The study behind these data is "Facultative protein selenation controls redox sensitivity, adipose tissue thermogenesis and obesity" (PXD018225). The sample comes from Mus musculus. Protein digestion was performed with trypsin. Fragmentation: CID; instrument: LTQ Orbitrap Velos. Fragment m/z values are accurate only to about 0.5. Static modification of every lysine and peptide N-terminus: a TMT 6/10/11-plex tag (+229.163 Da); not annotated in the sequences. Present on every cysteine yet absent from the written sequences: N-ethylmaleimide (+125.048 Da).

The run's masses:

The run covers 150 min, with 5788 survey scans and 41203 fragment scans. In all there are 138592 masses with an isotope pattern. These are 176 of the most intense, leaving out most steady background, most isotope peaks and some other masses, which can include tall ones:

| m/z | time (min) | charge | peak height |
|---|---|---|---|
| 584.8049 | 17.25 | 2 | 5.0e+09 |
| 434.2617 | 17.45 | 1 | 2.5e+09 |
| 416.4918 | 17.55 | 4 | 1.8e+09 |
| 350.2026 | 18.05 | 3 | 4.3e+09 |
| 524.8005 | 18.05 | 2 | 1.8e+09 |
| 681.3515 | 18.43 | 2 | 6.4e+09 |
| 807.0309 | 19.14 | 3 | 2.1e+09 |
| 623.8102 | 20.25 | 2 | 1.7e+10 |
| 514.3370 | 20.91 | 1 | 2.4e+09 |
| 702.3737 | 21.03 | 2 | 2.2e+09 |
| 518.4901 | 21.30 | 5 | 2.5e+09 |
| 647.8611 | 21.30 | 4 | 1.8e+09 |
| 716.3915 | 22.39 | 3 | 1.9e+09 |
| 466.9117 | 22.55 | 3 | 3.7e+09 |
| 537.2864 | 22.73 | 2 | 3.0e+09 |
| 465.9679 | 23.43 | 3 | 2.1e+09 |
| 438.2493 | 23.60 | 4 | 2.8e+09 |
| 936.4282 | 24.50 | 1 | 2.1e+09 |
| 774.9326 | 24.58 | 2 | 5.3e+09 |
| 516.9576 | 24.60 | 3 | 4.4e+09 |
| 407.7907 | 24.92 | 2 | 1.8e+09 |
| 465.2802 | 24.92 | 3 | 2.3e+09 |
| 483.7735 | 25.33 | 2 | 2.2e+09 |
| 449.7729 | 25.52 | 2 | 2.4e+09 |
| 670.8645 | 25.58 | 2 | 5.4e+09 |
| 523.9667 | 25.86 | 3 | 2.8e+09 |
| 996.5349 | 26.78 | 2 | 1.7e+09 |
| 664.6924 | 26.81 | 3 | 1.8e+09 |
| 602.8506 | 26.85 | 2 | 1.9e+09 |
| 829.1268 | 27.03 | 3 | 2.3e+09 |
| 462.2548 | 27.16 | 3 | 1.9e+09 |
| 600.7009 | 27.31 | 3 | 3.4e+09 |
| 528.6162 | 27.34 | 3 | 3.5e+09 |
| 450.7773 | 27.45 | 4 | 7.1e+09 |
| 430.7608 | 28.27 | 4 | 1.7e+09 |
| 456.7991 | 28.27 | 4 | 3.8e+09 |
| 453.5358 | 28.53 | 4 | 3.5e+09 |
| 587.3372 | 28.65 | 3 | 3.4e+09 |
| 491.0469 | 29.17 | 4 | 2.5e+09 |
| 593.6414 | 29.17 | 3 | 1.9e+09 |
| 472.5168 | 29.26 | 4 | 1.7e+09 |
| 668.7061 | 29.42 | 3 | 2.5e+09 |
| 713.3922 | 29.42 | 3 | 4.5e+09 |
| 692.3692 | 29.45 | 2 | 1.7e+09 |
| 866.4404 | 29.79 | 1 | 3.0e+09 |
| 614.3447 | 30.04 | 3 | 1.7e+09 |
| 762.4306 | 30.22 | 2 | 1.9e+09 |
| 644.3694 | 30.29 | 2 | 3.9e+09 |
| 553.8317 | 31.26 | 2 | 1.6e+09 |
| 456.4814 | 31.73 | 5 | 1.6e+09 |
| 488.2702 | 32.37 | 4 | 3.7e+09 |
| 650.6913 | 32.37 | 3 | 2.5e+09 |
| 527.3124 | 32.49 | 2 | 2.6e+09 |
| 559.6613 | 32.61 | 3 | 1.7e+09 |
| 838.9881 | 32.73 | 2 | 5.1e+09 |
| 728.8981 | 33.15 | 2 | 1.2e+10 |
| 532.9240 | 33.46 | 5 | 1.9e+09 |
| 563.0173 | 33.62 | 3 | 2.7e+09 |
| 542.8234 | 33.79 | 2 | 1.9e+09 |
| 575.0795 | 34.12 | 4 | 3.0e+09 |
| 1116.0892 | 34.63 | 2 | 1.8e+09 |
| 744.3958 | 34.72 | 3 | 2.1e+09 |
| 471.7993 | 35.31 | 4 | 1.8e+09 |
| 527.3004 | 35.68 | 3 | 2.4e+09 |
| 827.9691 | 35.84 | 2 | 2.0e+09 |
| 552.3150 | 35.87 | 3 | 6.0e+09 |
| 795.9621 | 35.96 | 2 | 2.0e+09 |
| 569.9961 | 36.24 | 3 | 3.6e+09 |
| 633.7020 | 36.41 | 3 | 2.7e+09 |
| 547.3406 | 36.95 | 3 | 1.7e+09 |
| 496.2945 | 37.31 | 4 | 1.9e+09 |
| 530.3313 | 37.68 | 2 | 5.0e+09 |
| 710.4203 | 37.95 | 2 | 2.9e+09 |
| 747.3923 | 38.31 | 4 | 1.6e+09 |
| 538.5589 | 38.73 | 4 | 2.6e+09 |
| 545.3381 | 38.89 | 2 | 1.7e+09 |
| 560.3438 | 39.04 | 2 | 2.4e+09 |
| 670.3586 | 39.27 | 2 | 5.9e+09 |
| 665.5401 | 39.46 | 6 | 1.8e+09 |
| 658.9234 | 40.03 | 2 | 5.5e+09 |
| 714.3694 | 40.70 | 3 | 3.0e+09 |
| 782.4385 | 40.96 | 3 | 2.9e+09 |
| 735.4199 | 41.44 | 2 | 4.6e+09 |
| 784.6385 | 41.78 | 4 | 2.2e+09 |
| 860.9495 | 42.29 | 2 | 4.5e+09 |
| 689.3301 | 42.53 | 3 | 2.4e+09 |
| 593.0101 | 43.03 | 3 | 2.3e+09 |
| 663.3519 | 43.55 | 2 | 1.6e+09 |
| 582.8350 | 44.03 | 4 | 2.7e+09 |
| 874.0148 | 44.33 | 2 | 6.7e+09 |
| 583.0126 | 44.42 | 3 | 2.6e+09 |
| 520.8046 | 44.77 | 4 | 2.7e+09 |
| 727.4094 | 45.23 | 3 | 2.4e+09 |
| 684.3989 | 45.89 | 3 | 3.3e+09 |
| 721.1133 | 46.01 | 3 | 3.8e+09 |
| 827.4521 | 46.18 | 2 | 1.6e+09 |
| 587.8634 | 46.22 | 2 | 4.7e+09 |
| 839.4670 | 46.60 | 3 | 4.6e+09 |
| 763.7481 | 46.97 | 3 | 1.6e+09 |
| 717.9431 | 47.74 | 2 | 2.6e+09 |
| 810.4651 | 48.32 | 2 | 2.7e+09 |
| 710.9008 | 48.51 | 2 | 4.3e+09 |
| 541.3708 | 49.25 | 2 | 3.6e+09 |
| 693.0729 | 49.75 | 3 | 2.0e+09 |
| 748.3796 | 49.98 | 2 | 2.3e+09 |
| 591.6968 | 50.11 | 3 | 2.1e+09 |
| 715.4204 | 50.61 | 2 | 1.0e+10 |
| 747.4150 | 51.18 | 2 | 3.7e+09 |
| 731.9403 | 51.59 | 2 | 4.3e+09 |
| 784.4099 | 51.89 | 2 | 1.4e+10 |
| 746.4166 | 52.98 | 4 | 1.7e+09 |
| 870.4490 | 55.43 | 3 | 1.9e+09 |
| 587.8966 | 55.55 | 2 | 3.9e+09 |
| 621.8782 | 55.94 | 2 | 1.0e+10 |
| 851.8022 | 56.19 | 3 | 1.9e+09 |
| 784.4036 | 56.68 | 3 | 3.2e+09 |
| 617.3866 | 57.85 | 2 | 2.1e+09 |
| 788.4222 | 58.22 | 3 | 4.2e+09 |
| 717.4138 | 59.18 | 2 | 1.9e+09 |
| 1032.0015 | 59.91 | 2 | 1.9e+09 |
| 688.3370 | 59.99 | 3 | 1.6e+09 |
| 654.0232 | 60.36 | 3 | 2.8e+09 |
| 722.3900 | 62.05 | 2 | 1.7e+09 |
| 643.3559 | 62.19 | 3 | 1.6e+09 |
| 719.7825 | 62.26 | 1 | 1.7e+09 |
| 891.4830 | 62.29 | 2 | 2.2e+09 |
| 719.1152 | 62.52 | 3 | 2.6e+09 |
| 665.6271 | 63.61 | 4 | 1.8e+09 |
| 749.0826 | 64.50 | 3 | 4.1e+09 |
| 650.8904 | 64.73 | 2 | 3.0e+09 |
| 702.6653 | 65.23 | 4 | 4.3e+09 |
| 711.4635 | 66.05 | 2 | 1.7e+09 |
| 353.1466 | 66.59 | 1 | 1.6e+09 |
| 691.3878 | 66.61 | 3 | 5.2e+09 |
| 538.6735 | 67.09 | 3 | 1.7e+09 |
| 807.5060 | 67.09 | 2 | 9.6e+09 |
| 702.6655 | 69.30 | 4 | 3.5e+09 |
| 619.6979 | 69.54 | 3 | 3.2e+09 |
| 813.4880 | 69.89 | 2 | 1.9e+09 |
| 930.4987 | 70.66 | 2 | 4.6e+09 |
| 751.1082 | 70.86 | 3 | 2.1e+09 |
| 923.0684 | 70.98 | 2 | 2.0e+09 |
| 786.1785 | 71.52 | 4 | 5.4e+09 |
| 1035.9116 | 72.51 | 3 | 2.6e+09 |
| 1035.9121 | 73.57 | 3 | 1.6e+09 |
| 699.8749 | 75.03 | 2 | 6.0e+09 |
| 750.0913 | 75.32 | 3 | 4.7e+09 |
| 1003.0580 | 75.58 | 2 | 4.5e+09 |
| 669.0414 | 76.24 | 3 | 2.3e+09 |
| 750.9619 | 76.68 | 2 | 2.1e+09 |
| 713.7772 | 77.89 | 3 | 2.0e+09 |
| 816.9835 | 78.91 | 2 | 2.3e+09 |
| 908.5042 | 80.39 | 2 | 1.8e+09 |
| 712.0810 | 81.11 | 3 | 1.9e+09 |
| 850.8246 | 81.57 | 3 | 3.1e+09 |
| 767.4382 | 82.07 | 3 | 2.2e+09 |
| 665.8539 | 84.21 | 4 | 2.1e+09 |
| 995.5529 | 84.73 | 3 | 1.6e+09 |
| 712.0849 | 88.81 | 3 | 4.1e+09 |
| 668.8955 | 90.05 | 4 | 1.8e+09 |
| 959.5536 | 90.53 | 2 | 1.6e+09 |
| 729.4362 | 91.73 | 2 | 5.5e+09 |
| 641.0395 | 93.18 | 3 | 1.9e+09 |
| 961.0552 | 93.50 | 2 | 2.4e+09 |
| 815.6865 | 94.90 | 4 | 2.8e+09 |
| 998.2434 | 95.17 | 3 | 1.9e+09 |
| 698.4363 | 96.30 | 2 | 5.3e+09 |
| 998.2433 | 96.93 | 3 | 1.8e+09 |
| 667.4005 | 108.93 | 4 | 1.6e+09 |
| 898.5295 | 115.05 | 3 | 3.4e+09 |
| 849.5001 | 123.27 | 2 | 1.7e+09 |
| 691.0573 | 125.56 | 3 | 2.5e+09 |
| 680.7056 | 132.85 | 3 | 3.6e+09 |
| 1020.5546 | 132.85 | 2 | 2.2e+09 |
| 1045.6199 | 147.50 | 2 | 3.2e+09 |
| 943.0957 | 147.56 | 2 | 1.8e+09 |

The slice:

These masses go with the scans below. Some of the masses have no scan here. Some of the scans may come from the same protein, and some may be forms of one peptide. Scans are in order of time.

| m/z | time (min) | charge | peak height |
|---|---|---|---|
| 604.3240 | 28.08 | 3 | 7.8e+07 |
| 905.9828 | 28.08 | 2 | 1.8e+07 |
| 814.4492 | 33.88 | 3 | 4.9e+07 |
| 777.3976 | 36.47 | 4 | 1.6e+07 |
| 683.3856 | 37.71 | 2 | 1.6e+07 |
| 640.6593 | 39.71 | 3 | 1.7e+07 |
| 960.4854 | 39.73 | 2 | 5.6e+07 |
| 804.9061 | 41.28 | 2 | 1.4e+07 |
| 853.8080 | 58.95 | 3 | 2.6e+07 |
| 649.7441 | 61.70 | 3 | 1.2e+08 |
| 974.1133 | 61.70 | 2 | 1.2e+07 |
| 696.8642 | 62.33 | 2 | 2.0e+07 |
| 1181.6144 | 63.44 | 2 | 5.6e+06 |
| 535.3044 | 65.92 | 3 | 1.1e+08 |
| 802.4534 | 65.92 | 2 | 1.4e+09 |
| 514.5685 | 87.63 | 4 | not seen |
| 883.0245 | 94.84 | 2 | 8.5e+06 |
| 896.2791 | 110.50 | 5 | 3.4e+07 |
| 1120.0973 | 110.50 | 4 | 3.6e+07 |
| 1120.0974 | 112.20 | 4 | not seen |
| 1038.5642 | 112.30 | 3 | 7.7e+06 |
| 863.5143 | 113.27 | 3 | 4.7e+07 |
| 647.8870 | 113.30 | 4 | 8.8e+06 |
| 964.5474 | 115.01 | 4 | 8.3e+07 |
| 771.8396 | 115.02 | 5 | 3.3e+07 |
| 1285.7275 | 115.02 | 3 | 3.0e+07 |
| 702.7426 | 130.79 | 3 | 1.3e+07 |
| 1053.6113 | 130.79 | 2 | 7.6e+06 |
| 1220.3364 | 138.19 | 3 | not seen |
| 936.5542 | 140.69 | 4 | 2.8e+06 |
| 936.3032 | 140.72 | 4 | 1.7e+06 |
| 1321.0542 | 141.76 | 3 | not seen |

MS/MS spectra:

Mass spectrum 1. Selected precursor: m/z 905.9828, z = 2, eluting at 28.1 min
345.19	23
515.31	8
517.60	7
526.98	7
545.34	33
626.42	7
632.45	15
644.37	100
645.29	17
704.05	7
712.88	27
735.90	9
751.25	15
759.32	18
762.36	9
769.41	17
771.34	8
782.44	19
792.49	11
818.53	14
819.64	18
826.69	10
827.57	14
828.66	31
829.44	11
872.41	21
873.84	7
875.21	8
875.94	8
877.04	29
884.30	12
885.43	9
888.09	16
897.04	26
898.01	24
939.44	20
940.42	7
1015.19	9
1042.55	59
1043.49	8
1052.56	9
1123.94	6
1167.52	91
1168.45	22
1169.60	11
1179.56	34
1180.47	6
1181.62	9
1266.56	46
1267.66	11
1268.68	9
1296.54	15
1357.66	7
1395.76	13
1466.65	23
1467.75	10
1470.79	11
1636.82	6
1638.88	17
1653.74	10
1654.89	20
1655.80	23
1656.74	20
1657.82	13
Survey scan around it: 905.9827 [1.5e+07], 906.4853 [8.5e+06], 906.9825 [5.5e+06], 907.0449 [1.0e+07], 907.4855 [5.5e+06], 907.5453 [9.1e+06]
Labelled peaks: b1 = 345.19, y4 = 515.31, b8 2+ = 526.98, b3 = 545.34, y5-H2O = 626.42, y5 = 644.37, y5 isotope = 645.29, b11 2+ = 712.88, b5-H2O = 751.25, y6 = 759.32, b12 2+ = 762.36, b5 = 769.41, y7 = 872.41, prec-H2O 2+ = 897.04, b7 = 939.44, b7 isotope = 940.42, y9 = 1042.55, y9 isotope = 1043.49, b8 = 1052.56, b9 = 1167.52, b9 isotope = 1168.45, y10 = 1179.56, y10 isotope = 1180.47, y11 = 1266.56, y11 isotope = 1267.66, b10 = 1296.54, y12 = 1395.76, y13 = 1466.65, y13 isotope = 1467.75, b13 = 1636.82
Suggested sequence: DAESHGLIDEQVLR
Posterior probability: 0.99
Not ruled out: none close
Source protein: Dystonin (Dst, Q91ZU6)

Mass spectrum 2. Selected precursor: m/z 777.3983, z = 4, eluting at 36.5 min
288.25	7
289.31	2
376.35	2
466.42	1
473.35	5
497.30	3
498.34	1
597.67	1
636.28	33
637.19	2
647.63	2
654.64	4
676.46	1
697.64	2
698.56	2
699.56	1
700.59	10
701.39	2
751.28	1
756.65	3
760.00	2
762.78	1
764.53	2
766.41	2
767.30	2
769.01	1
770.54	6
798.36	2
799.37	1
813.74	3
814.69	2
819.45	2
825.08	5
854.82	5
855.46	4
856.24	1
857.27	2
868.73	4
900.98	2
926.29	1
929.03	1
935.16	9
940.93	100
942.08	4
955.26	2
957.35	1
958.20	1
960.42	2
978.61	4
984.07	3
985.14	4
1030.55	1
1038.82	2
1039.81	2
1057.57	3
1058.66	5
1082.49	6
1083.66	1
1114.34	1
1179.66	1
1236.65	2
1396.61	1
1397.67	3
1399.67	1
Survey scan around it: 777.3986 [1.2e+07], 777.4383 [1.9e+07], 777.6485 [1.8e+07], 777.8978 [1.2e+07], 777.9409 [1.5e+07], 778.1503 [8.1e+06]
Labelled peaks: y2 = 288.25, b3 = 636.28, b3 isotope = 637.19, b9 2+ = 654.64, y9 2+ = 700.59, y6 = 798.36, y12 2+ = 857.27, b20 3+ = 940.93
Suggested sequence: YRSPPTVYNSPTDKEDYMTDLR
Posterior probability: 0.99
Not ruled out: none close
Source protein: Transmembrane protein 209 (Tmem209, Q8BRG8)

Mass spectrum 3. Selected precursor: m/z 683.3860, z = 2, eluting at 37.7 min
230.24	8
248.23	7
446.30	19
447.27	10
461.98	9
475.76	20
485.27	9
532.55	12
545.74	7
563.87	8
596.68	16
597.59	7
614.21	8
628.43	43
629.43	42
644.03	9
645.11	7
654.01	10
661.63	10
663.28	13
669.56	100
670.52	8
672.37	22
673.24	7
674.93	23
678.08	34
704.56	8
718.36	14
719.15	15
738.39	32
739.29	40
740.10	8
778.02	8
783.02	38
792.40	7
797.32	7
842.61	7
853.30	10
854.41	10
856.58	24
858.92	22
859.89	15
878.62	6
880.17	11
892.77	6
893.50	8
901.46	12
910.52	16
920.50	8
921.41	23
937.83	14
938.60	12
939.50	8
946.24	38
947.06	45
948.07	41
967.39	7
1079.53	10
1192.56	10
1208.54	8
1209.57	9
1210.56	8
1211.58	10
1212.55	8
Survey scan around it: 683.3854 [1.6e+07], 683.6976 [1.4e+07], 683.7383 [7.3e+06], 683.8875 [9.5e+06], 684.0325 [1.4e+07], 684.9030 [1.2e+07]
Labelled peaks: y4 = 446.30, a3 = 485.27, b4 = 628.43, y6 = 738.39, y7 = 853.30, b6 = 920.50, y9 = 1079.53
Suggested sequence: GLIDYETGIR
Posterior probability: 0.90
Not ruled out: none close
Source protein: Dystonin (Dst, Q91ZU6)

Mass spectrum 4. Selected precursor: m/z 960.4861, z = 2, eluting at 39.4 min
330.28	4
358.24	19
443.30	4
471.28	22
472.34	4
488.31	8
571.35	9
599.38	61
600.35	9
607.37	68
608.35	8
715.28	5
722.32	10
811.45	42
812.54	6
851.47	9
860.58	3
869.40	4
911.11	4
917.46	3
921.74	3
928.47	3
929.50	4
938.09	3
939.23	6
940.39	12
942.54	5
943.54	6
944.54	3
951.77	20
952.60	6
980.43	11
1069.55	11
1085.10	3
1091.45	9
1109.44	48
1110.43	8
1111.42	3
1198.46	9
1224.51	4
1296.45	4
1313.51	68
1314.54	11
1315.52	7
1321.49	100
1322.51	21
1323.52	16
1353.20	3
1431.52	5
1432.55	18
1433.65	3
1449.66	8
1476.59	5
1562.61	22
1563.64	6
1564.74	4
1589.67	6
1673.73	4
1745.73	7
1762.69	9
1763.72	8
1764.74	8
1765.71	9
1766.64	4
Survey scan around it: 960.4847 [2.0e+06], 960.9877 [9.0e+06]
Labelled peaks: a1 = 330.28, b1 = 358.24, a2 = 443.30, b2 = 471.28, b2 isotope = 472.34, a3 = 571.35, b3 = 599.38, b3 isotope = 600.35, y5 = 607.37, y5 isotope = 608.35, y6 = 722.32, b5 = 811.45, b5 isotope = 812.54, y7 = 851.47, b6 = 940.39, prec-H2O 2+ = 951.77, y8 = 980.43, b7 = 1069.55, y9-H2O = 1091.45, y9 = 1109.44, y9 isotope = 1110.43, b8 = 1198.46, y10 = 1224.51, b9-NH3 = 1296.45, b9 = 1313.51, b9 isotope = 1314.54, y11 = 1321.49, y11 isotope = 1322.51, y12-H2O = 1431.52, y12-NH3 = 1432.55, y12-NH3 isotope = 1433.65, y12 = 1449.66, b10 = 1476.59, y13 = 1562.61, y13 isotope = 1563.64, b11 = 1589.67, b13 = 1745.73
Suggested sequence: QLQPDEEEDYLGVR
Posterior probability: 0.99
Not ruled out: none close
Source protein: Piezo-type mechanosensitive ion channel component 1 (Piezo1, E2JF22)

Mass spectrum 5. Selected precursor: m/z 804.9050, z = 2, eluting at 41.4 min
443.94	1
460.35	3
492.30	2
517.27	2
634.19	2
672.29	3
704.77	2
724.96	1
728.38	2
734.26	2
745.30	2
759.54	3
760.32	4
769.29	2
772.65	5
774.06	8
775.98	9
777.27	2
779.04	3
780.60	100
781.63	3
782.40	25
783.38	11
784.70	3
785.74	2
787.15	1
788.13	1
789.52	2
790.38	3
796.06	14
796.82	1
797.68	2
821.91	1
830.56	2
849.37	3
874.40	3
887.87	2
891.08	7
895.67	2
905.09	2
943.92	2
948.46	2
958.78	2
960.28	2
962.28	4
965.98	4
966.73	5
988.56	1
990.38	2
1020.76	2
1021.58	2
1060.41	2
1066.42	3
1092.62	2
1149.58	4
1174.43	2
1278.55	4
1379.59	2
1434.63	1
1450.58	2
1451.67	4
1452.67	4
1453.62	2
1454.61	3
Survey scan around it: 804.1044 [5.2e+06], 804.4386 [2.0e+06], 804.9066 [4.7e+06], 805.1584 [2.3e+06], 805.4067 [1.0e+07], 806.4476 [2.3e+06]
Labelled peaks: b2 = 460.35, y4 = 492.30, b5 = 760.32, prec-H2O 2+ = 796.06, y7 = 849.37, b6 = 874.40, b7 = 1060.41, y9 = 1092.62, y10 = 1149.58, y11 = 1278.55, b11 = 1434.63
Suggested sequence: TEGNENWGGFLR
Posterior probability: 0.90
Not ruled out: none close
Source protein: Carbohydrate sulfotransferase 15 (Chst15, Q91XQ5)

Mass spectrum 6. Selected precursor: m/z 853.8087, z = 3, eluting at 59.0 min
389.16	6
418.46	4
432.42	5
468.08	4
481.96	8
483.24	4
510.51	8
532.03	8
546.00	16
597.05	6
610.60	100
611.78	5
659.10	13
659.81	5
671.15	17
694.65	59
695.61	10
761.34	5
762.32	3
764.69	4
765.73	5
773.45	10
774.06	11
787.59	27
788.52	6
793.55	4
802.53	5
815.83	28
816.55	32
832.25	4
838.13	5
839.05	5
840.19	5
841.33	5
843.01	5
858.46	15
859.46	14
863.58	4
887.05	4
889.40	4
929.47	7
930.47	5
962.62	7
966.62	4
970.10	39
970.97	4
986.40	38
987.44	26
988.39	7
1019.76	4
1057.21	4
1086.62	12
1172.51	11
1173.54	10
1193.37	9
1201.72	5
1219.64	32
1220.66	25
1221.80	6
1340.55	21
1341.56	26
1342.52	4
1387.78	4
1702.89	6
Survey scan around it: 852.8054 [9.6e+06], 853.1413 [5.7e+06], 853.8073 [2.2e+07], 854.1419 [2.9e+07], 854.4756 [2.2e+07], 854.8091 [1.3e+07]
Labelled peaks: y3 = 389.16, b3 2+ = 432.42, b4 2+ = 481.96, b5 2+ = 510.51, b6 2+ = 546.00, b7 2+ = 610.60, b8 2+ = 659.10, y13 2+ = 671.15, b9 2+ = 694.65, y7 = 761.34, b10 2+ = 787.59, b11 2+ = 815.83, y8-NH3 = 841.33, y8 = 858.46, b3 = 863.58, y9 = 929.47, y9 isotope = 930.47, b4 = 962.62, b15-H2O 2+ = 970.10, y10 = 986.40, y10 isotope = 987.44, y11 = 1172.51, y11 isotope = 1173.54, b19 2+ = 1193.37, b7-H2O = 1201.72, b7 = 1219.64, b7 isotope = 1220.66, y13 = 1340.55, b9 = 1387.78
Suggested sequence: KYLVGAEPAWGAPGTVDVDR
Posterior probability: 0.99
Not ruled out: none close
Source protein: Mitochondrial-processing peptidase subunit alpha (Pmpca, Q9DC61)

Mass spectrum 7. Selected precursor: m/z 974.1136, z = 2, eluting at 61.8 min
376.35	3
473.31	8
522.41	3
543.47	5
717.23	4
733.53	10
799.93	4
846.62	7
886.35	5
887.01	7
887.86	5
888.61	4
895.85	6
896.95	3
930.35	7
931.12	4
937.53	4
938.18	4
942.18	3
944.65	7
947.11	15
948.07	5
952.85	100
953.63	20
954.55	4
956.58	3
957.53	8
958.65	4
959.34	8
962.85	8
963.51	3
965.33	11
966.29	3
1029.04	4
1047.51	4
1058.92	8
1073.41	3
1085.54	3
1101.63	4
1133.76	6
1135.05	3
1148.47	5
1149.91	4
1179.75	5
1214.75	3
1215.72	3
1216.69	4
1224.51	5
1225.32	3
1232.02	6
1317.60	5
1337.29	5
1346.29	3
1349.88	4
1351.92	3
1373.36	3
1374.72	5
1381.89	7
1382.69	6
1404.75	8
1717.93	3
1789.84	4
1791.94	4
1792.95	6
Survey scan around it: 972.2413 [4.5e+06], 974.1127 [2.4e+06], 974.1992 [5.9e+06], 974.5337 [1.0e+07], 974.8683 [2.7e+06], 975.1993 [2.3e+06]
Labelled peaks: y1 = 376.35, b3 = 543.47, y2 = 733.53, y3 = 846.62, a7 = 944.65, prec-H2O 2+ = 965.33, b8 = 1101.63, b9 = 1214.75, b9 isotope = 1215.72, y8 = 1404.75
Suggested sequence: SLLSNLDEIKK
Posterior probability: 0.90
Not ruled out: none close
Source protein: Programmed cell death 6-interacting protein (Pdcd6ip, Q9WU78)

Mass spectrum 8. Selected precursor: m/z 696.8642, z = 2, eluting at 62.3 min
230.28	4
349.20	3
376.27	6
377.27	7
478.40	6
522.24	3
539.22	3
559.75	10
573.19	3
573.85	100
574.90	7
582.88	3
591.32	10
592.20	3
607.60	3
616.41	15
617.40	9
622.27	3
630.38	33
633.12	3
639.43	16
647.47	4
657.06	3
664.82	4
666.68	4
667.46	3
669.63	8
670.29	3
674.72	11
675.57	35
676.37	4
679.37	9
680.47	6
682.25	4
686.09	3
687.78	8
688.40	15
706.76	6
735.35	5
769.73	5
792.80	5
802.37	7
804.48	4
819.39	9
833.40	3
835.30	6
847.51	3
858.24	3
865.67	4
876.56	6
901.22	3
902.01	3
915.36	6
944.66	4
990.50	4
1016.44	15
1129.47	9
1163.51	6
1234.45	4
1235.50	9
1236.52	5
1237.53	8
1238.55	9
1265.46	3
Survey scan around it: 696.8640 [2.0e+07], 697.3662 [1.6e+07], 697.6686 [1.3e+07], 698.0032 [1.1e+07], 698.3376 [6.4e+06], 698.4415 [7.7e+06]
Labelled peaks: a1 = 349.20, b1 = 377.27, b7 2+ = 573.85, b3 = 591.32, b3 isotope = 592.20, b8 2+ = 630.38, prec-H2O 2+ = 687.78, b4 = 819.39, y7 = 915.36, b6 = 990.50, y8 = 1016.44, b7-NH3 = 1129.47
Suggested sequence: FTICGNRID
Posterior probability: 0.98
Not ruled out: none close
Source protein: Transmembrane anterior posterior transformation protein 1 (Tapt1, Q4VBD2)

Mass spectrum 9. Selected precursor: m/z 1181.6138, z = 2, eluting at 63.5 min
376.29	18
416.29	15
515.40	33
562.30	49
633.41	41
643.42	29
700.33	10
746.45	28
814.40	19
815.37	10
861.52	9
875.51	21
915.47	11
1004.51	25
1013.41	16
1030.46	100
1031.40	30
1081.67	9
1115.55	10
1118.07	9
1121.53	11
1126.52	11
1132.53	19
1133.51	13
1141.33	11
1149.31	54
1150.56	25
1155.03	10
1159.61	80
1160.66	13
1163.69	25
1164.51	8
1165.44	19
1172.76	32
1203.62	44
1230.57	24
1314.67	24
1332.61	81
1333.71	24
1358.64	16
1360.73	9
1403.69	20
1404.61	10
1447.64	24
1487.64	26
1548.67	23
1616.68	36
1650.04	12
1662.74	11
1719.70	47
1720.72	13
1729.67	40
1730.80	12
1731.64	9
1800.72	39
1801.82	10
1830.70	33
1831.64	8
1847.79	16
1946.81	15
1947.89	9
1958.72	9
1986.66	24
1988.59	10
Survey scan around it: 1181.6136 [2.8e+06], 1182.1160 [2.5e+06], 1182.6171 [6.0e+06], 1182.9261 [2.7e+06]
Labelled peaks: y1 = 376.29, b1 = 416.29, b2 = 515.40, y2 = 562.30, y3 = 633.41, b3 = 643.42, b4 = 700.33, y4 = 746.45, b5 = 814.40, b5 isotope = 815.37, y5 = 875.51, b6 = 915.47, y6 = 1004.51, b7-NH3 = 1013.41, b7 = 1030.46, b7 isotope = 1031.40, y7-NH3 = 1115.55, y7 = 1132.53, y7 isotope = 1133.51, b8 = 1159.61, b8 isotope = 1160.66, prec-H2O 2+ = 1172.76, y8 = 1203.62, b9 = 1230.57, y9-H2O = 1314.67, y9 = 1332.61, y9 isotope = 1333.71, b10 = 1358.64, y10 = 1447.64, b11 = 1487.64, y11 = 1548.67, b12 = 1616.68, y12 = 1662.74, y13 = 1719.70, y13 isotope = 1720.72, b13 = 1729.67, b13 isotope = 1730.80, b14 = 1800.72, b14 isotope = 1801.82, y14 = 1847.79, y15 = 1946.81, y15 isotope = 1947.89
Suggested sequence: WVQGNTDEAQEELAWK
Posterior probability: 0.99
Not ruled out: none close
Source protein: A-kinase anchor protein 10, mitochondrial (Akap10, O88845)

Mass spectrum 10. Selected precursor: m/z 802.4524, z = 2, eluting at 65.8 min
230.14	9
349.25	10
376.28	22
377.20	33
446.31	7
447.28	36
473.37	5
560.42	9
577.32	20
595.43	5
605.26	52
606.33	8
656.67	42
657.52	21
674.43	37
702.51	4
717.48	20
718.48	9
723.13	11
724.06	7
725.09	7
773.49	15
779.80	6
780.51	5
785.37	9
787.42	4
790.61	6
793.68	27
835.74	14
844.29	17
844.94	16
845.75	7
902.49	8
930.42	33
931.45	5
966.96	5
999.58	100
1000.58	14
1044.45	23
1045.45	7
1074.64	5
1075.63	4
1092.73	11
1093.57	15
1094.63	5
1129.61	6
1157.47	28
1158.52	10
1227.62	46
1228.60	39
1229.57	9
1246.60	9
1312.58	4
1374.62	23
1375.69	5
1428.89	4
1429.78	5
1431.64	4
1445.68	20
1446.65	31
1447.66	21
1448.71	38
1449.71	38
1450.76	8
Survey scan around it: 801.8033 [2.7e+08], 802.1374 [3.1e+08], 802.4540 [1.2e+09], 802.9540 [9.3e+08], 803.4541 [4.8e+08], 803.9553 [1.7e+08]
Labelled peaks: a1 = 349.25, y1 = 376.28, b1 = 377.20, y2 = 447.28, y3 = 560.42, a2 = 577.32, b2 = 605.26, b2 isotope = 606.33, y4 = 674.43, b3 = 702.51, y5-H2O = 785.37, prec-H2O 2+ = 793.68, y6 = 902.49, b5 = 930.42, b5 isotope = 931.45, y7 = 999.58, y7 isotope = 1000.58, b6 = 1044.45, b6 isotope = 1045.45, a7 = 1129.61, b7 = 1157.47, b7 isotope = 1158.52, y8 = 1227.62
Suggested sequence: FCPVENIAK
Posterior probability: 0.99
Not ruled out: none close
Source protein: Mitochondrial-processing peptidase subunit alpha (Pmpca, Q9DC61)

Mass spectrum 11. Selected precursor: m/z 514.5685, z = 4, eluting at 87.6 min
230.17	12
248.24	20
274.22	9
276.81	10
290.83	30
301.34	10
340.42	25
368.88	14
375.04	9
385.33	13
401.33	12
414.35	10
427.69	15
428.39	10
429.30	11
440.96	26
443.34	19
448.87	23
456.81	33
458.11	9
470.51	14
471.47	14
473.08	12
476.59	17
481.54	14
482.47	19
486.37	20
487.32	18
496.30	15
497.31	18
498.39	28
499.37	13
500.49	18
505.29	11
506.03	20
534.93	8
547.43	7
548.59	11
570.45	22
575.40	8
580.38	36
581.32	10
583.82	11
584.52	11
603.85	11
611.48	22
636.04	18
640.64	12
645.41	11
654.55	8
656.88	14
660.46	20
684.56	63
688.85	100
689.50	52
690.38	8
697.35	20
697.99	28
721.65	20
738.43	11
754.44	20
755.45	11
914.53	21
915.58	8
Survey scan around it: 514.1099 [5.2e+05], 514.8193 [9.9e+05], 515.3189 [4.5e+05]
Labelled peaks: b3 2+ = 290.83, a1 = 301.34, b4 2+ = 340.42, b5 2+ = 368.88, y3 = 385.33, b2 = 443.34, y4 = 498.39, y4 isotope = 499.37, b8 2+ = 547.43, b3 = 580.38, b3 isotope = 581.32, y5 = 611.48, b10 2+ = 654.55, y11 2+ = 660.46, y12 2+ = 688.85, y13 2+ = 738.43
Suggested sequence: VNHVGPFLLTHLLLPR
Posterior probability: 0.99
Not ruled out: none close
Source protein: Dehydrogenase/reductase SDR family member 13 (Dhrs13, Q5SS80)

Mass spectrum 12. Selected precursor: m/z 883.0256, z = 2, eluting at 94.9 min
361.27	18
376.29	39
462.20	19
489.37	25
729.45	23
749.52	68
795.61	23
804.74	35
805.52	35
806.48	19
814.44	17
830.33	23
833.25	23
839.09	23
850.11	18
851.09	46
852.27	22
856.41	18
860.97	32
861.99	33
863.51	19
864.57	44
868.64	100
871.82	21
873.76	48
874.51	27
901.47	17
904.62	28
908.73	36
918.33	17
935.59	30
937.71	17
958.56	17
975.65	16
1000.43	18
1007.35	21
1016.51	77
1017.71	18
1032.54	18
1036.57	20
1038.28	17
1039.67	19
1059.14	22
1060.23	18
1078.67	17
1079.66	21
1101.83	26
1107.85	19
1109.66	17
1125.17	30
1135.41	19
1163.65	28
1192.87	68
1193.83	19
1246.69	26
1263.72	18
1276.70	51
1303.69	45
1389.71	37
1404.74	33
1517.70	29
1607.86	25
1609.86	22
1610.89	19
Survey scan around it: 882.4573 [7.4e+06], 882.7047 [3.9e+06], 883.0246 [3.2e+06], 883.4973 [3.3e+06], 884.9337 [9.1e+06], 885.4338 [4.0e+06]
Labelled peaks: b1 = 361.27, y1 = 376.29, b2 = 462.20, y2 = 489.37, b5 = 729.45, y4 = 749.52, b6 = 830.33, y5 = 864.57, prec-H2O 2+ = 873.76, b7 = 901.47, y6 = 935.59, b8 = 1016.51, b8 isotope = 1017.71, y7 = 1036.57, b9 = 1163.65, y9 = 1246.69, b10 = 1276.70, y10 = 1303.69, b11 = 1389.71, y11 = 1404.74
Suggested sequence: MTGPLTADFIIK
Posterior probability: 0.99
Not ruled out: none close
Source protein: ADAMTS-like protein 1 (Adamtsl1, Q8BLI0)

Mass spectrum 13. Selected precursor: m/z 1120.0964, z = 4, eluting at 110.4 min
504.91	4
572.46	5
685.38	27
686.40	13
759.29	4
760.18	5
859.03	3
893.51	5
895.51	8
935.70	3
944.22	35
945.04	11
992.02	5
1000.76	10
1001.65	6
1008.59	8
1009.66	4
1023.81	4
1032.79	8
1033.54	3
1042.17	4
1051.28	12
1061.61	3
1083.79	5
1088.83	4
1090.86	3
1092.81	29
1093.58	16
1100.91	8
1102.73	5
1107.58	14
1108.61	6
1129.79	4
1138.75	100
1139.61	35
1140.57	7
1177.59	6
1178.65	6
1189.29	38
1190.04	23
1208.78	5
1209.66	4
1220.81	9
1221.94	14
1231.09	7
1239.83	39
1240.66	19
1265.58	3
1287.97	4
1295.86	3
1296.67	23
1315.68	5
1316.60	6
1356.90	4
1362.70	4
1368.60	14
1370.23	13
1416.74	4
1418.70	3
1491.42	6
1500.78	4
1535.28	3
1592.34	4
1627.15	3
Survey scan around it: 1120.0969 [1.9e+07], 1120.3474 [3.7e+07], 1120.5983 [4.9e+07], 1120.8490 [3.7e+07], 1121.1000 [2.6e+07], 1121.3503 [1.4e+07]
Labelled peaks: b3 = 572.46, b4 = 685.38, b4 isotope = 686.40, b6 = 895.51, b15 2+ = 944.22, b16 2+ = 1000.76, b7 = 1008.59, b7 isotope = 1009.66, y14 2+ = 1032.79, b17-H2O 2+ = 1042.17, b17 2+ = 1051.28, b18-H2O 2+ = 1092.81, b8 = 1107.58, b8 isotope = 1108.61, y16 2+ = 1138.75, y8 = 1177.59, y17 2+ = 1189.29, b9 = 1208.78, b9 isotope = 1209.66, y18 2+ = 1239.83, b10 = 1295.86, y19 2+ or y31-H2O 3+ = 1296.67, y22 2+ = 1491.42
Suggested sequence: ENVIPLLVTSNSDQFLTTPDGDEKDITQENSELK
Posterior probability: 0.90
Not ruled out: none close
Source protein: Transmembrane anterior posterior transformation protein 1 (Tapt1, Q4VBD2)

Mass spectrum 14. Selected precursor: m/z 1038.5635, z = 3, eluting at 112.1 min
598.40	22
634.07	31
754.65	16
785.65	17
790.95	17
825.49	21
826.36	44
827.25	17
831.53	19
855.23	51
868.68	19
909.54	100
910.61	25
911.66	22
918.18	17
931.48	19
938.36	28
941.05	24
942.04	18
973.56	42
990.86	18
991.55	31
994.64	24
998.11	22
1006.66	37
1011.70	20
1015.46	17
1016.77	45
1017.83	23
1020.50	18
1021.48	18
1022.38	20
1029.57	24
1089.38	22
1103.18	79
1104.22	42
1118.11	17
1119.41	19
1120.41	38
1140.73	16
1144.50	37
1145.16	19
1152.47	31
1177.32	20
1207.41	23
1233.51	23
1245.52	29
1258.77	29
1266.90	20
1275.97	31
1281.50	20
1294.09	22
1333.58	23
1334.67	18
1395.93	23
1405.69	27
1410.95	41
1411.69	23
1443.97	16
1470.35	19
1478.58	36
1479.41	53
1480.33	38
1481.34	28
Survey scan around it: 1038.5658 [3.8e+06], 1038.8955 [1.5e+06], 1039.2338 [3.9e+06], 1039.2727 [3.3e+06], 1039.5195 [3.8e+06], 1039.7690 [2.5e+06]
Labelled peaks: b4 = 598.40, y7 2+ = 634.07, b6 = 826.36, b6 isotope = 827.25, y11 2+ = 855.23, y6 = 909.54, y6 isotope = 910.61, y13 2+ = 941.05, b7 = 973.56, b16 2+ = 1103.18, b8 = 1120.41, y16 2+ = 1144.50, b9 = 1233.51, y18 2+ = 1258.77, y7 = 1266.90, y8 = 1395.93, b11 = 1405.69
Suggested sequence: GVD[-18.0106]DLDFFIGDEAIEKPTYATK
Posterior probability: 0.40
Not ruled out: GVDD[-18.0106]LDFFIGDEAIEKPTYATK - 0.40
Too few site-determining ions to place the modification firmly.
Source protein: Actin-related protein 3 (Actr3, Q99JY9)

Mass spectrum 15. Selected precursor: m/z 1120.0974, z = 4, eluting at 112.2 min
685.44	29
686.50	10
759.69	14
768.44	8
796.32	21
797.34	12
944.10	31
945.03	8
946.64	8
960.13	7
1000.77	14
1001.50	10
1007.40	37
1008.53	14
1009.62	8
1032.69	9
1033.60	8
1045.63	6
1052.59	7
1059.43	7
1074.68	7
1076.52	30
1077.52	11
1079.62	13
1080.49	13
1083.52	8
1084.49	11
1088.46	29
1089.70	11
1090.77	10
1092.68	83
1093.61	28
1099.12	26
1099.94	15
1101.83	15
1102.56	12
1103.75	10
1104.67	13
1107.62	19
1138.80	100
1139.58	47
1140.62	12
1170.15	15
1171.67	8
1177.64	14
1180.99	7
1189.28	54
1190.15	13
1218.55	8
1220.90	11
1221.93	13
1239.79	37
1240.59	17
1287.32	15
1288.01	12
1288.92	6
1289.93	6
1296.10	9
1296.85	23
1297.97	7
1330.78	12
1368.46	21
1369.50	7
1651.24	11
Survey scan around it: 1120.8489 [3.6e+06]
Same precursor as scan 13, but 2 min later. The peaks in common include scan 13's b4, b8, b15 2+, y8, y14 2+, y16 2+, y17 2+ and y18 2+.
Labelled peaks: b4 = 685.44, b4 isotope = 686.50, b15 2+ = 944.10, y12 2+ = 946.64, y14 2+ = 1032.69, y7-NH3 = 1059.43, y7 = 1076.52, y7 isotope = 1077.52, a8 = 1079.62, b18-H2O 2+ = 1092.68, b18 2+ = 1101.83, b8 = 1107.62, y16 2+ = 1138.80, y8 = 1177.64, y17 2+ = 1189.28, y18 2+ = 1239.79, y19 2+ = 1296.10, b26 2+ = 1651.24
Suggested sequence: ENVIPLLVTSNSDQFLTTPDGDEKDITQENSELK
Posterior probability: 0.90
Not ruled out: none close
Source protein: Transmembrane anterior posterior transformation protein 1 (Tapt1, Q4VBD2)

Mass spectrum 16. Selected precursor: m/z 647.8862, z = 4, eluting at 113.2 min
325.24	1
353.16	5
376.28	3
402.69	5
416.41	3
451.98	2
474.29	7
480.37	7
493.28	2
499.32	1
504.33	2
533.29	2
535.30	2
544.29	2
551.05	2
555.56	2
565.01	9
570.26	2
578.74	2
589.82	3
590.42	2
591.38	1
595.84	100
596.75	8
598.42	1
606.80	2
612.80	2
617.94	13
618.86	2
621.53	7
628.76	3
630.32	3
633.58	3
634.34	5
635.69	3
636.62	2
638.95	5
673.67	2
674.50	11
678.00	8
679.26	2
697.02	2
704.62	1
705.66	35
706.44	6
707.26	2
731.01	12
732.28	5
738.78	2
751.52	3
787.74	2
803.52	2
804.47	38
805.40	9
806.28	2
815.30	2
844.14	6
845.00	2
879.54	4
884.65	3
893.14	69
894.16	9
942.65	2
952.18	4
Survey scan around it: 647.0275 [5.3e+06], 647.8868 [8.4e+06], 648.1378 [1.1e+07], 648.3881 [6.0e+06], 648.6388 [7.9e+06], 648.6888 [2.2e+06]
Labelled peaks: y4 = 474.29, b9 2+ = 565.01, y14 3+ = 595.84, y9 2+ = 617.94, b10 2+ = 621.53, b4 = 634.34, y10 2+ = 674.50, b11 2+ = 678.00, b5 = 705.66, y11 2+ = 731.01, b12 2+ = 751.52, b6 = 804.47, b6 isotope = 805.40, b15 2+ = 879.54, y14 2+ = 893.14
Suggested sequence: FGTVAVPNILLFQGAKPMAR
Posterior probability: 0.99
Not ruled out: none close
Source protein: Thioredoxin domain-containing protein 15 (Txndc15, Q6P6J9)

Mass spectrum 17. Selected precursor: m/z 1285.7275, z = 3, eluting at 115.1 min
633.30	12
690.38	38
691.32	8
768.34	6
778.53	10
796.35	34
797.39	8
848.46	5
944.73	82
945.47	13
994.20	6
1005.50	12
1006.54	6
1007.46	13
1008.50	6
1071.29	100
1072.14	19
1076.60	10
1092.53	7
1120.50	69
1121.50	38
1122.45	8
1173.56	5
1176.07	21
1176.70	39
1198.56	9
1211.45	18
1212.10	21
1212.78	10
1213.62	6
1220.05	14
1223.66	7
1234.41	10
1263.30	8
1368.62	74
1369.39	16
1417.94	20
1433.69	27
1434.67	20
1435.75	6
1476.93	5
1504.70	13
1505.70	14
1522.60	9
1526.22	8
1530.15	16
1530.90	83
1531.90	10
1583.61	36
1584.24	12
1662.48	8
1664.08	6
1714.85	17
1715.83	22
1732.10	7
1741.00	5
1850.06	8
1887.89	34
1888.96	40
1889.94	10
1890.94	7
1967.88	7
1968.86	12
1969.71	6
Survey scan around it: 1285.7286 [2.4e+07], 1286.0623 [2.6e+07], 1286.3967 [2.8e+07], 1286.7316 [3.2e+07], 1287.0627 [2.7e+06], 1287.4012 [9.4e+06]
Labelled peaks: y3 or b5 = 633.30, y4 = 690.38, y4 isotope = 691.32, a6 = 768.34, b6 = 796.35, b6 isotope = 797.39, y13 2+ = 944.73, y14 2+ = 994.20, y7 = 1005.50, y7 isotope = 1006.54, b8 = 1007.46, b8 isotope = 1008.50, y16 2+ = 1071.29, y8 = 1076.60, a9 = 1092.53, b9 = 1120.50, b9 isotope = 1121.50, y18 2+ = 1176.07, b20 2+ = 1212.10, y19 2+ = 1220.05, y9 = 1223.66, y20 2+ = 1263.30, y22 2+ = 1368.62, y11 = 1433.69, y11 isotope = 1434.67, b13 = 1504.70, b13 isotope = 1505.70, y25 2+ = 1530.15, b27 2+ = 1583.61, y27 2+ = 1662.48, b15 = 1714.85, b15 isotope = 1715.83, y13 = 1887.89, y13 isotope = 1888.96, b18 = 1967.88
Suggested sequence: SSGATYPNIPLSSPLPGVPKPIFATVDGQEK
Posterior probability: 0.99
Not ruled out: none close
Source protein: Mitochondrial-processing peptidase subunit alpha (Pmpca, Q9DC61)

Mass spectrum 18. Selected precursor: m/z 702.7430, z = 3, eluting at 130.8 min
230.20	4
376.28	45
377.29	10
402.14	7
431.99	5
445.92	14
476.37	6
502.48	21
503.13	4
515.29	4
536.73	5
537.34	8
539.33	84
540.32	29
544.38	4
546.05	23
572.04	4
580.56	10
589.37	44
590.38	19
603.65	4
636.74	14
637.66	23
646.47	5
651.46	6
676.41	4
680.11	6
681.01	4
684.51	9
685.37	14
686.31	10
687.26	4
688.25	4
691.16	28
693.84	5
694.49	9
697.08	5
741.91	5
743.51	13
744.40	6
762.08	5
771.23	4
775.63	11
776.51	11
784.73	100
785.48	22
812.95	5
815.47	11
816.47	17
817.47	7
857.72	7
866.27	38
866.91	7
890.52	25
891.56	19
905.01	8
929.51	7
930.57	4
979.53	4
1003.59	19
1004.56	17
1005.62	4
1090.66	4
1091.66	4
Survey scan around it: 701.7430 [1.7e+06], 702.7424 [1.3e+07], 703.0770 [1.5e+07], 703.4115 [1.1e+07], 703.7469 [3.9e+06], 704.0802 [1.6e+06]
Labelled peaks: y1 = 376.28, y1 isotope = 377.29, b6 2+ = 445.92, b2 = 476.37, b7 2+ = 502.48, y2 = 539.33, y2 isotope = 540.32, b8 2+ = 546.05, b9-H2O 2+ = 580.56, b3 or b9 2+ = 589.37, b10 2+ = 646.47, y3-NH3 = 685.37, b5 = 743.51, b5 isotope = 744.40, b12-H2O 2+ = 775.63, b12 2+ = 784.73, y4 = 815.47, b13 2+ = 866.27, b6 = 890.52, y5 = 929.51, y5 isotope = 930.57, b7 = 1003.59, b8 = 1090.66
Suggested sequence: VFLPGFLSSNLYYK
Posterior probability: 0.99
Not ruled out: none close
Source protein: A-kinase anchor protein 10, mitochondrial (Akap10, O88845)

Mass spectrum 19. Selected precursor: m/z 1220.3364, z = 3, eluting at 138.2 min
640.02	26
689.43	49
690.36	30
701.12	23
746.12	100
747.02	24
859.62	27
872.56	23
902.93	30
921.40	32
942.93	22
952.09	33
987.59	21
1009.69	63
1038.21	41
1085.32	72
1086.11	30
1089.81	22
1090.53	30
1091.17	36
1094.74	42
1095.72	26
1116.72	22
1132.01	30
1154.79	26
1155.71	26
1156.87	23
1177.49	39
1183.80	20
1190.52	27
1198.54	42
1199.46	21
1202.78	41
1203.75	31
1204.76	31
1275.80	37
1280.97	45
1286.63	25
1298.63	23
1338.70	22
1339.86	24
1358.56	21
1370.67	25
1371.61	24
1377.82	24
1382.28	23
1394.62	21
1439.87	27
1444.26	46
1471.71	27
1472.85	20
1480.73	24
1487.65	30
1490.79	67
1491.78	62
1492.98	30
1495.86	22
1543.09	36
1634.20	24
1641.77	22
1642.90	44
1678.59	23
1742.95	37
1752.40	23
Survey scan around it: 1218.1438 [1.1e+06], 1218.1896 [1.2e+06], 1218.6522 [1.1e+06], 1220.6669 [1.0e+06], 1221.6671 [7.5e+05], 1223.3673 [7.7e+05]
Labelled peaks: b7 2+ = 640.02, b8 2+ = 689.43, b9 2+ = 746.12, y8 = 872.56, b13 2+ = 952.09, y9 = 987.59, b14 2+ = 1009.69, b15 2+ = 1038.21, y20 2+ = 1085.32, y28 3+ = 1089.81, b16 2+ = 1094.74, b6 = 1177.49, b8 = 1377.82, b21 2+ = 1394.62, y13 = 1471.71, b9 = 1490.79, b9 isotope = 1491.78, b24 2+ = 1543.09, y28 2+ or b26-H2O 2+ = 1634.20, y15 = 1641.77, b26 2+ = 1642.90, b27 2+ = 1678.59, b28 2+ = 1742.95
Suggested sequence: YNKPSETVIPESVDGLQENLDVVVSLAER
Posterior probability: 0.90
Not ruled out: none close
Source protein: Cell division cycle protein 16 homolog (Cdc16, Q8R349)

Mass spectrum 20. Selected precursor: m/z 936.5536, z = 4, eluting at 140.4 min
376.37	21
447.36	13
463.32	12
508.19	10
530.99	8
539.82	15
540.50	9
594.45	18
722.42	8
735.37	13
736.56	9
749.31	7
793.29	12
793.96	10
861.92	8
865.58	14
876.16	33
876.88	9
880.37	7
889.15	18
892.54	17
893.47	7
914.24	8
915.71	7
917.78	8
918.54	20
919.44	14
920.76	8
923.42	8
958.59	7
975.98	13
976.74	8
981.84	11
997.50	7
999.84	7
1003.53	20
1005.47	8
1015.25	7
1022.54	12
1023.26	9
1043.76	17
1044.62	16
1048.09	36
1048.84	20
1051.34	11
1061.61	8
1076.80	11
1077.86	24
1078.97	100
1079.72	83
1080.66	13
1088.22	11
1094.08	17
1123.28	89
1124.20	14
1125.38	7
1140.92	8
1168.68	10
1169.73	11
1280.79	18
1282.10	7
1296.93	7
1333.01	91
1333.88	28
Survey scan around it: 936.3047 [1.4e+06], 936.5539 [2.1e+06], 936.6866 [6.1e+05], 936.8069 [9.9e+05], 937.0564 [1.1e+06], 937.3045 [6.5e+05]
Labelled peaks: y1 = 376.37, y2 = 463.32, y8 2+ = 539.82, y5 = 735.37, b13 2+ = 876.16, b7 = 958.59, b17 2+ = 1078.97, b9 = 1168.68, b22 2+ = 1333.01
Suggested sequence: SNLVISDPIPGAKPLPVPPELAPFVGSQSK isolated at M+1
Posterior probability: 0.85
Not ruled out: none close
Source protein: Isoform 4 of BAR/IMD domain-containing adapter protein 2 (Baiap2, Q8BKX1-4)

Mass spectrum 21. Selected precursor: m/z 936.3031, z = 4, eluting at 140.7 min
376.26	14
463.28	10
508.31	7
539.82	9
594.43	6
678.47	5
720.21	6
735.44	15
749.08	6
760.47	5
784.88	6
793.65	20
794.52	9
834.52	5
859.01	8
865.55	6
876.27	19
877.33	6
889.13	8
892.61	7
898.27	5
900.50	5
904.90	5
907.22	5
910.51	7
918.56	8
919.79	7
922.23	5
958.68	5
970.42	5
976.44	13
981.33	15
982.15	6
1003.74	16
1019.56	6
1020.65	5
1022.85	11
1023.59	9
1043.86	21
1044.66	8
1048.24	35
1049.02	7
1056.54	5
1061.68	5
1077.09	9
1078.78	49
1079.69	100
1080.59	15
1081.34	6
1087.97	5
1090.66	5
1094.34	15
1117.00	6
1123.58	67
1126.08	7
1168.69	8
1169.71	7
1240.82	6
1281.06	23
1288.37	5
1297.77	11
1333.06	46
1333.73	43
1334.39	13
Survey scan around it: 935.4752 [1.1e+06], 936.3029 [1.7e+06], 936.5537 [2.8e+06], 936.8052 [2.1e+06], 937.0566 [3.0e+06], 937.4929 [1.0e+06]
Labelled peaks: y1 = 376.26, y2 = 463.28, y8 2+ = 539.82, y4 = 678.47, y5 = 735.44, y13 2+ = 793.65, y6 = 834.52, y21 3+ = 859.01, b13 2+ = 876.27, b15 2+ = 981.33, y8 = 1078.78, b9 = 1168.69, b9 isotope = 1169.71, b20 2+ = 1240.82, b21 2+ = 1297.77, b22 2+ = 1333.06
Suggested sequence: SNLVISDPIPGAKPLPVPPELAPFVGSQSK
Posterior probability: 0.90
Not ruled out: none close
Source protein: Isoform 4 of BAR/IMD domain-containing adapter protein 2 (Baiap2, Q8BKX1-4)

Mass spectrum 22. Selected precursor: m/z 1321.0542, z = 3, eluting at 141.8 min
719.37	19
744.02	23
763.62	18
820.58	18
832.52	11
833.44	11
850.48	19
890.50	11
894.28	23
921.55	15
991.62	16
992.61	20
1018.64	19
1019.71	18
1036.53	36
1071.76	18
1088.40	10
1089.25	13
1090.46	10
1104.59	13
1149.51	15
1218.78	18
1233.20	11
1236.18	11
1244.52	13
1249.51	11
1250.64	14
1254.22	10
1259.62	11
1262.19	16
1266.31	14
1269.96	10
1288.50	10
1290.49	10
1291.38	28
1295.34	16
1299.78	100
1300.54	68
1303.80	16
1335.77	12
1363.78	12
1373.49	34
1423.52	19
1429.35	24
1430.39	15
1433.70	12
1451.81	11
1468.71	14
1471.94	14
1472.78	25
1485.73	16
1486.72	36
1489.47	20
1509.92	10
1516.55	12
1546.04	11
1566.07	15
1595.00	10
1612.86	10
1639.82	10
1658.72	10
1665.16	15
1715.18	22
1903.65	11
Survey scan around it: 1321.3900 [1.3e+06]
Labelled peaks: b5 = 719.37, b12 2+ = 763.62, b6 = 832.52, y6 = 890.50, y7 = 991.62, b16 2+ = 992.61, b7 = 1018.64, b17 2+ = 1036.53, y18 2+ = 1088.40, y8 = 1104.59, y24 2+ = 1423.52, y25 2+ = 1471.94, b25 2+ = 1485.73
Suggested sequence: GYVGLIWPHSGEIFPTSSSLQQELITNELASK isolated at M+1
Posterior probability: 0.75
Not ruled out: GYVGLIWPHSGEIFPTSSSLQ[+0.9840]QELITNELASK - 0.10
The 1 Da shift has two readings: isotope or deamidation.
Source protein: Dystonin (Dst, Q91ZU6)

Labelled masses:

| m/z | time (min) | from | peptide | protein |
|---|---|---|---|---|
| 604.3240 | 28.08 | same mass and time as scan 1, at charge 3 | DAESHGLIDEQVLR | Dst |
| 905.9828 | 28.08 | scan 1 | DAESHGLIDEQVLR | Dst |
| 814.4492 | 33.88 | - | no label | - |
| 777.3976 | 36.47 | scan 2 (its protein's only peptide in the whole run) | YRSPPTVYNSPTDKEDYMTDLR | Tmem209 (rests on one peptide) |
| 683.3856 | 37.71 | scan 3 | GLIDYETGIR | Dst |
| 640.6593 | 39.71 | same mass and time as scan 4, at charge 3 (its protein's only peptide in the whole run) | QLQPDEEEDYLGVR | Piezo1 (rests on one peptide) |
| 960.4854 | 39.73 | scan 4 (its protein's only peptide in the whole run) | QLQPDEEEDYLGVR | Piezo1 (rests on one peptide) |
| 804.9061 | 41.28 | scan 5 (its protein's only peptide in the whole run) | TEGNENWGGFLR | Chst15 (rests on one peptide) |
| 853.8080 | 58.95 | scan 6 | KYLVGAEPAWGAPGTVDVDR | Pmpca |
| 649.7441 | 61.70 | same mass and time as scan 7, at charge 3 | SLLSNLDEIKK | Pdcd6ip |
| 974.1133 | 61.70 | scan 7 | SLLSNLDEIKK | Pdcd6ip |
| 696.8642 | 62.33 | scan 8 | FTICGNRID | Tapt1 |
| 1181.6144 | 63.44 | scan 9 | WVQGNTDEAQEELAWK | Akap10 |
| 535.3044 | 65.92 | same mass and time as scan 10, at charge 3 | FCPVENIAK | Pmpca |
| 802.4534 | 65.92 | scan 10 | FCPVENIAK | Pmpca |
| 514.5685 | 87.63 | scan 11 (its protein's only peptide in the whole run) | VNHVGPFLLTHLLLPR | Dhrs13 (rests on one peptide) |
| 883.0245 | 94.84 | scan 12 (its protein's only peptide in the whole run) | MTGPLTADFIIK | Adamtsl1 (rests on one peptide) |
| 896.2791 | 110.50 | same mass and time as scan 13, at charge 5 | ENVIPLLVTSNSDQFLTTPDGDEKDITQENSELK | Tapt1 |
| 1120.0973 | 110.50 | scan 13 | ENVIPLLVTSNSDQFLTTPDGDEKDITQENSELK | Tapt1 |
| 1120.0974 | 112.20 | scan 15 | ENVIPLLVTSNSDQFLTTPDGDEKDITQENSELK | Tapt1 |
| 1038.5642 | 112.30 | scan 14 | GVD[-18.0106]DLDFFIGDEAIEKPTYATK (site uncertain) | Actr3 |
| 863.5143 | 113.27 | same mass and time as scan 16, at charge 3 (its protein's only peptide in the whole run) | FGTVAVPNILLFQGAKPMAR | Txndc15 (rests on one peptide) |
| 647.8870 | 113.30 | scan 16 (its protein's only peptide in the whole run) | FGTVAVPNILLFQGAKPMAR | Txndc15 (rests on one peptide) |
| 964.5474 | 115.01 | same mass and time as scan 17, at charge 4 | SSGATYPNIPLSSPLPGVPKPIFATVDGQEK | Pmpca |
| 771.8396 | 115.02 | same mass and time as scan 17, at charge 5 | SSGATYPNIPLSSPLPGVPKPIFATVDGQEK | Pmpca |
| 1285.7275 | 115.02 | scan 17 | SSGATYPNIPLSSPLPGVPKPIFATVDGQEK | Pmpca |
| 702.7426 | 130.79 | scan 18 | VFLPGFLSSNLYYK | Akap10 |
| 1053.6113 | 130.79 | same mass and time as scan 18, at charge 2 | VFLPGFLSSNLYYK | Akap10 |
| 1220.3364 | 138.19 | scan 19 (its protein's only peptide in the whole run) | YNKPSETVIPESVDGLQENLDVVVSLAER | Cdc16 (rests on one peptide) |
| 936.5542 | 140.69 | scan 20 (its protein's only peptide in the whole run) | SNLVISDPIPGAKPLPVPPELAPFVGSQSK isolated at M+1 | Baiap2 (rests on one peptide) |
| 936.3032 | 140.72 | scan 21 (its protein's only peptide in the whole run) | SNLVISDPIPGAKPLPVPPELAPFVGSQSK | Baiap2 (rests on one peptide) |
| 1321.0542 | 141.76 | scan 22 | GYVGLIWPHSGEIFPTSSSLQQELITNELASK isolated at M+1 (uncertain) | Dst |

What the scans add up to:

- Scans 1, 3 and 22: 3 peptides of Dystonin (Dst, Q91ZU6). These scans cover residues 1574-1583, 1607-1620 and 1855-1886 of its 7393 residues.
- Scans 6, 10 and 17: 3 peptides of Mitochondrial-processing peptidase subunit alpha (Pmpca, Q9DC61). These scans cover residues 33-63, 223-231 and 268-287 of its 524 residues.
- Scans 8, 13 and 15: 2 peptides of Transmembrane anterior posterior transformation protein 1 (Tapt1, Q4VBD2). These scans cover residues 509-542 and 556-564 of its 564 residues.
- Scans 9 and 18: 2 peptides of A-kinase anchor protein 10, mitochondrial (Akap10, O88845). These scans cover residues 490-503 and 622-637 of its 662 residues.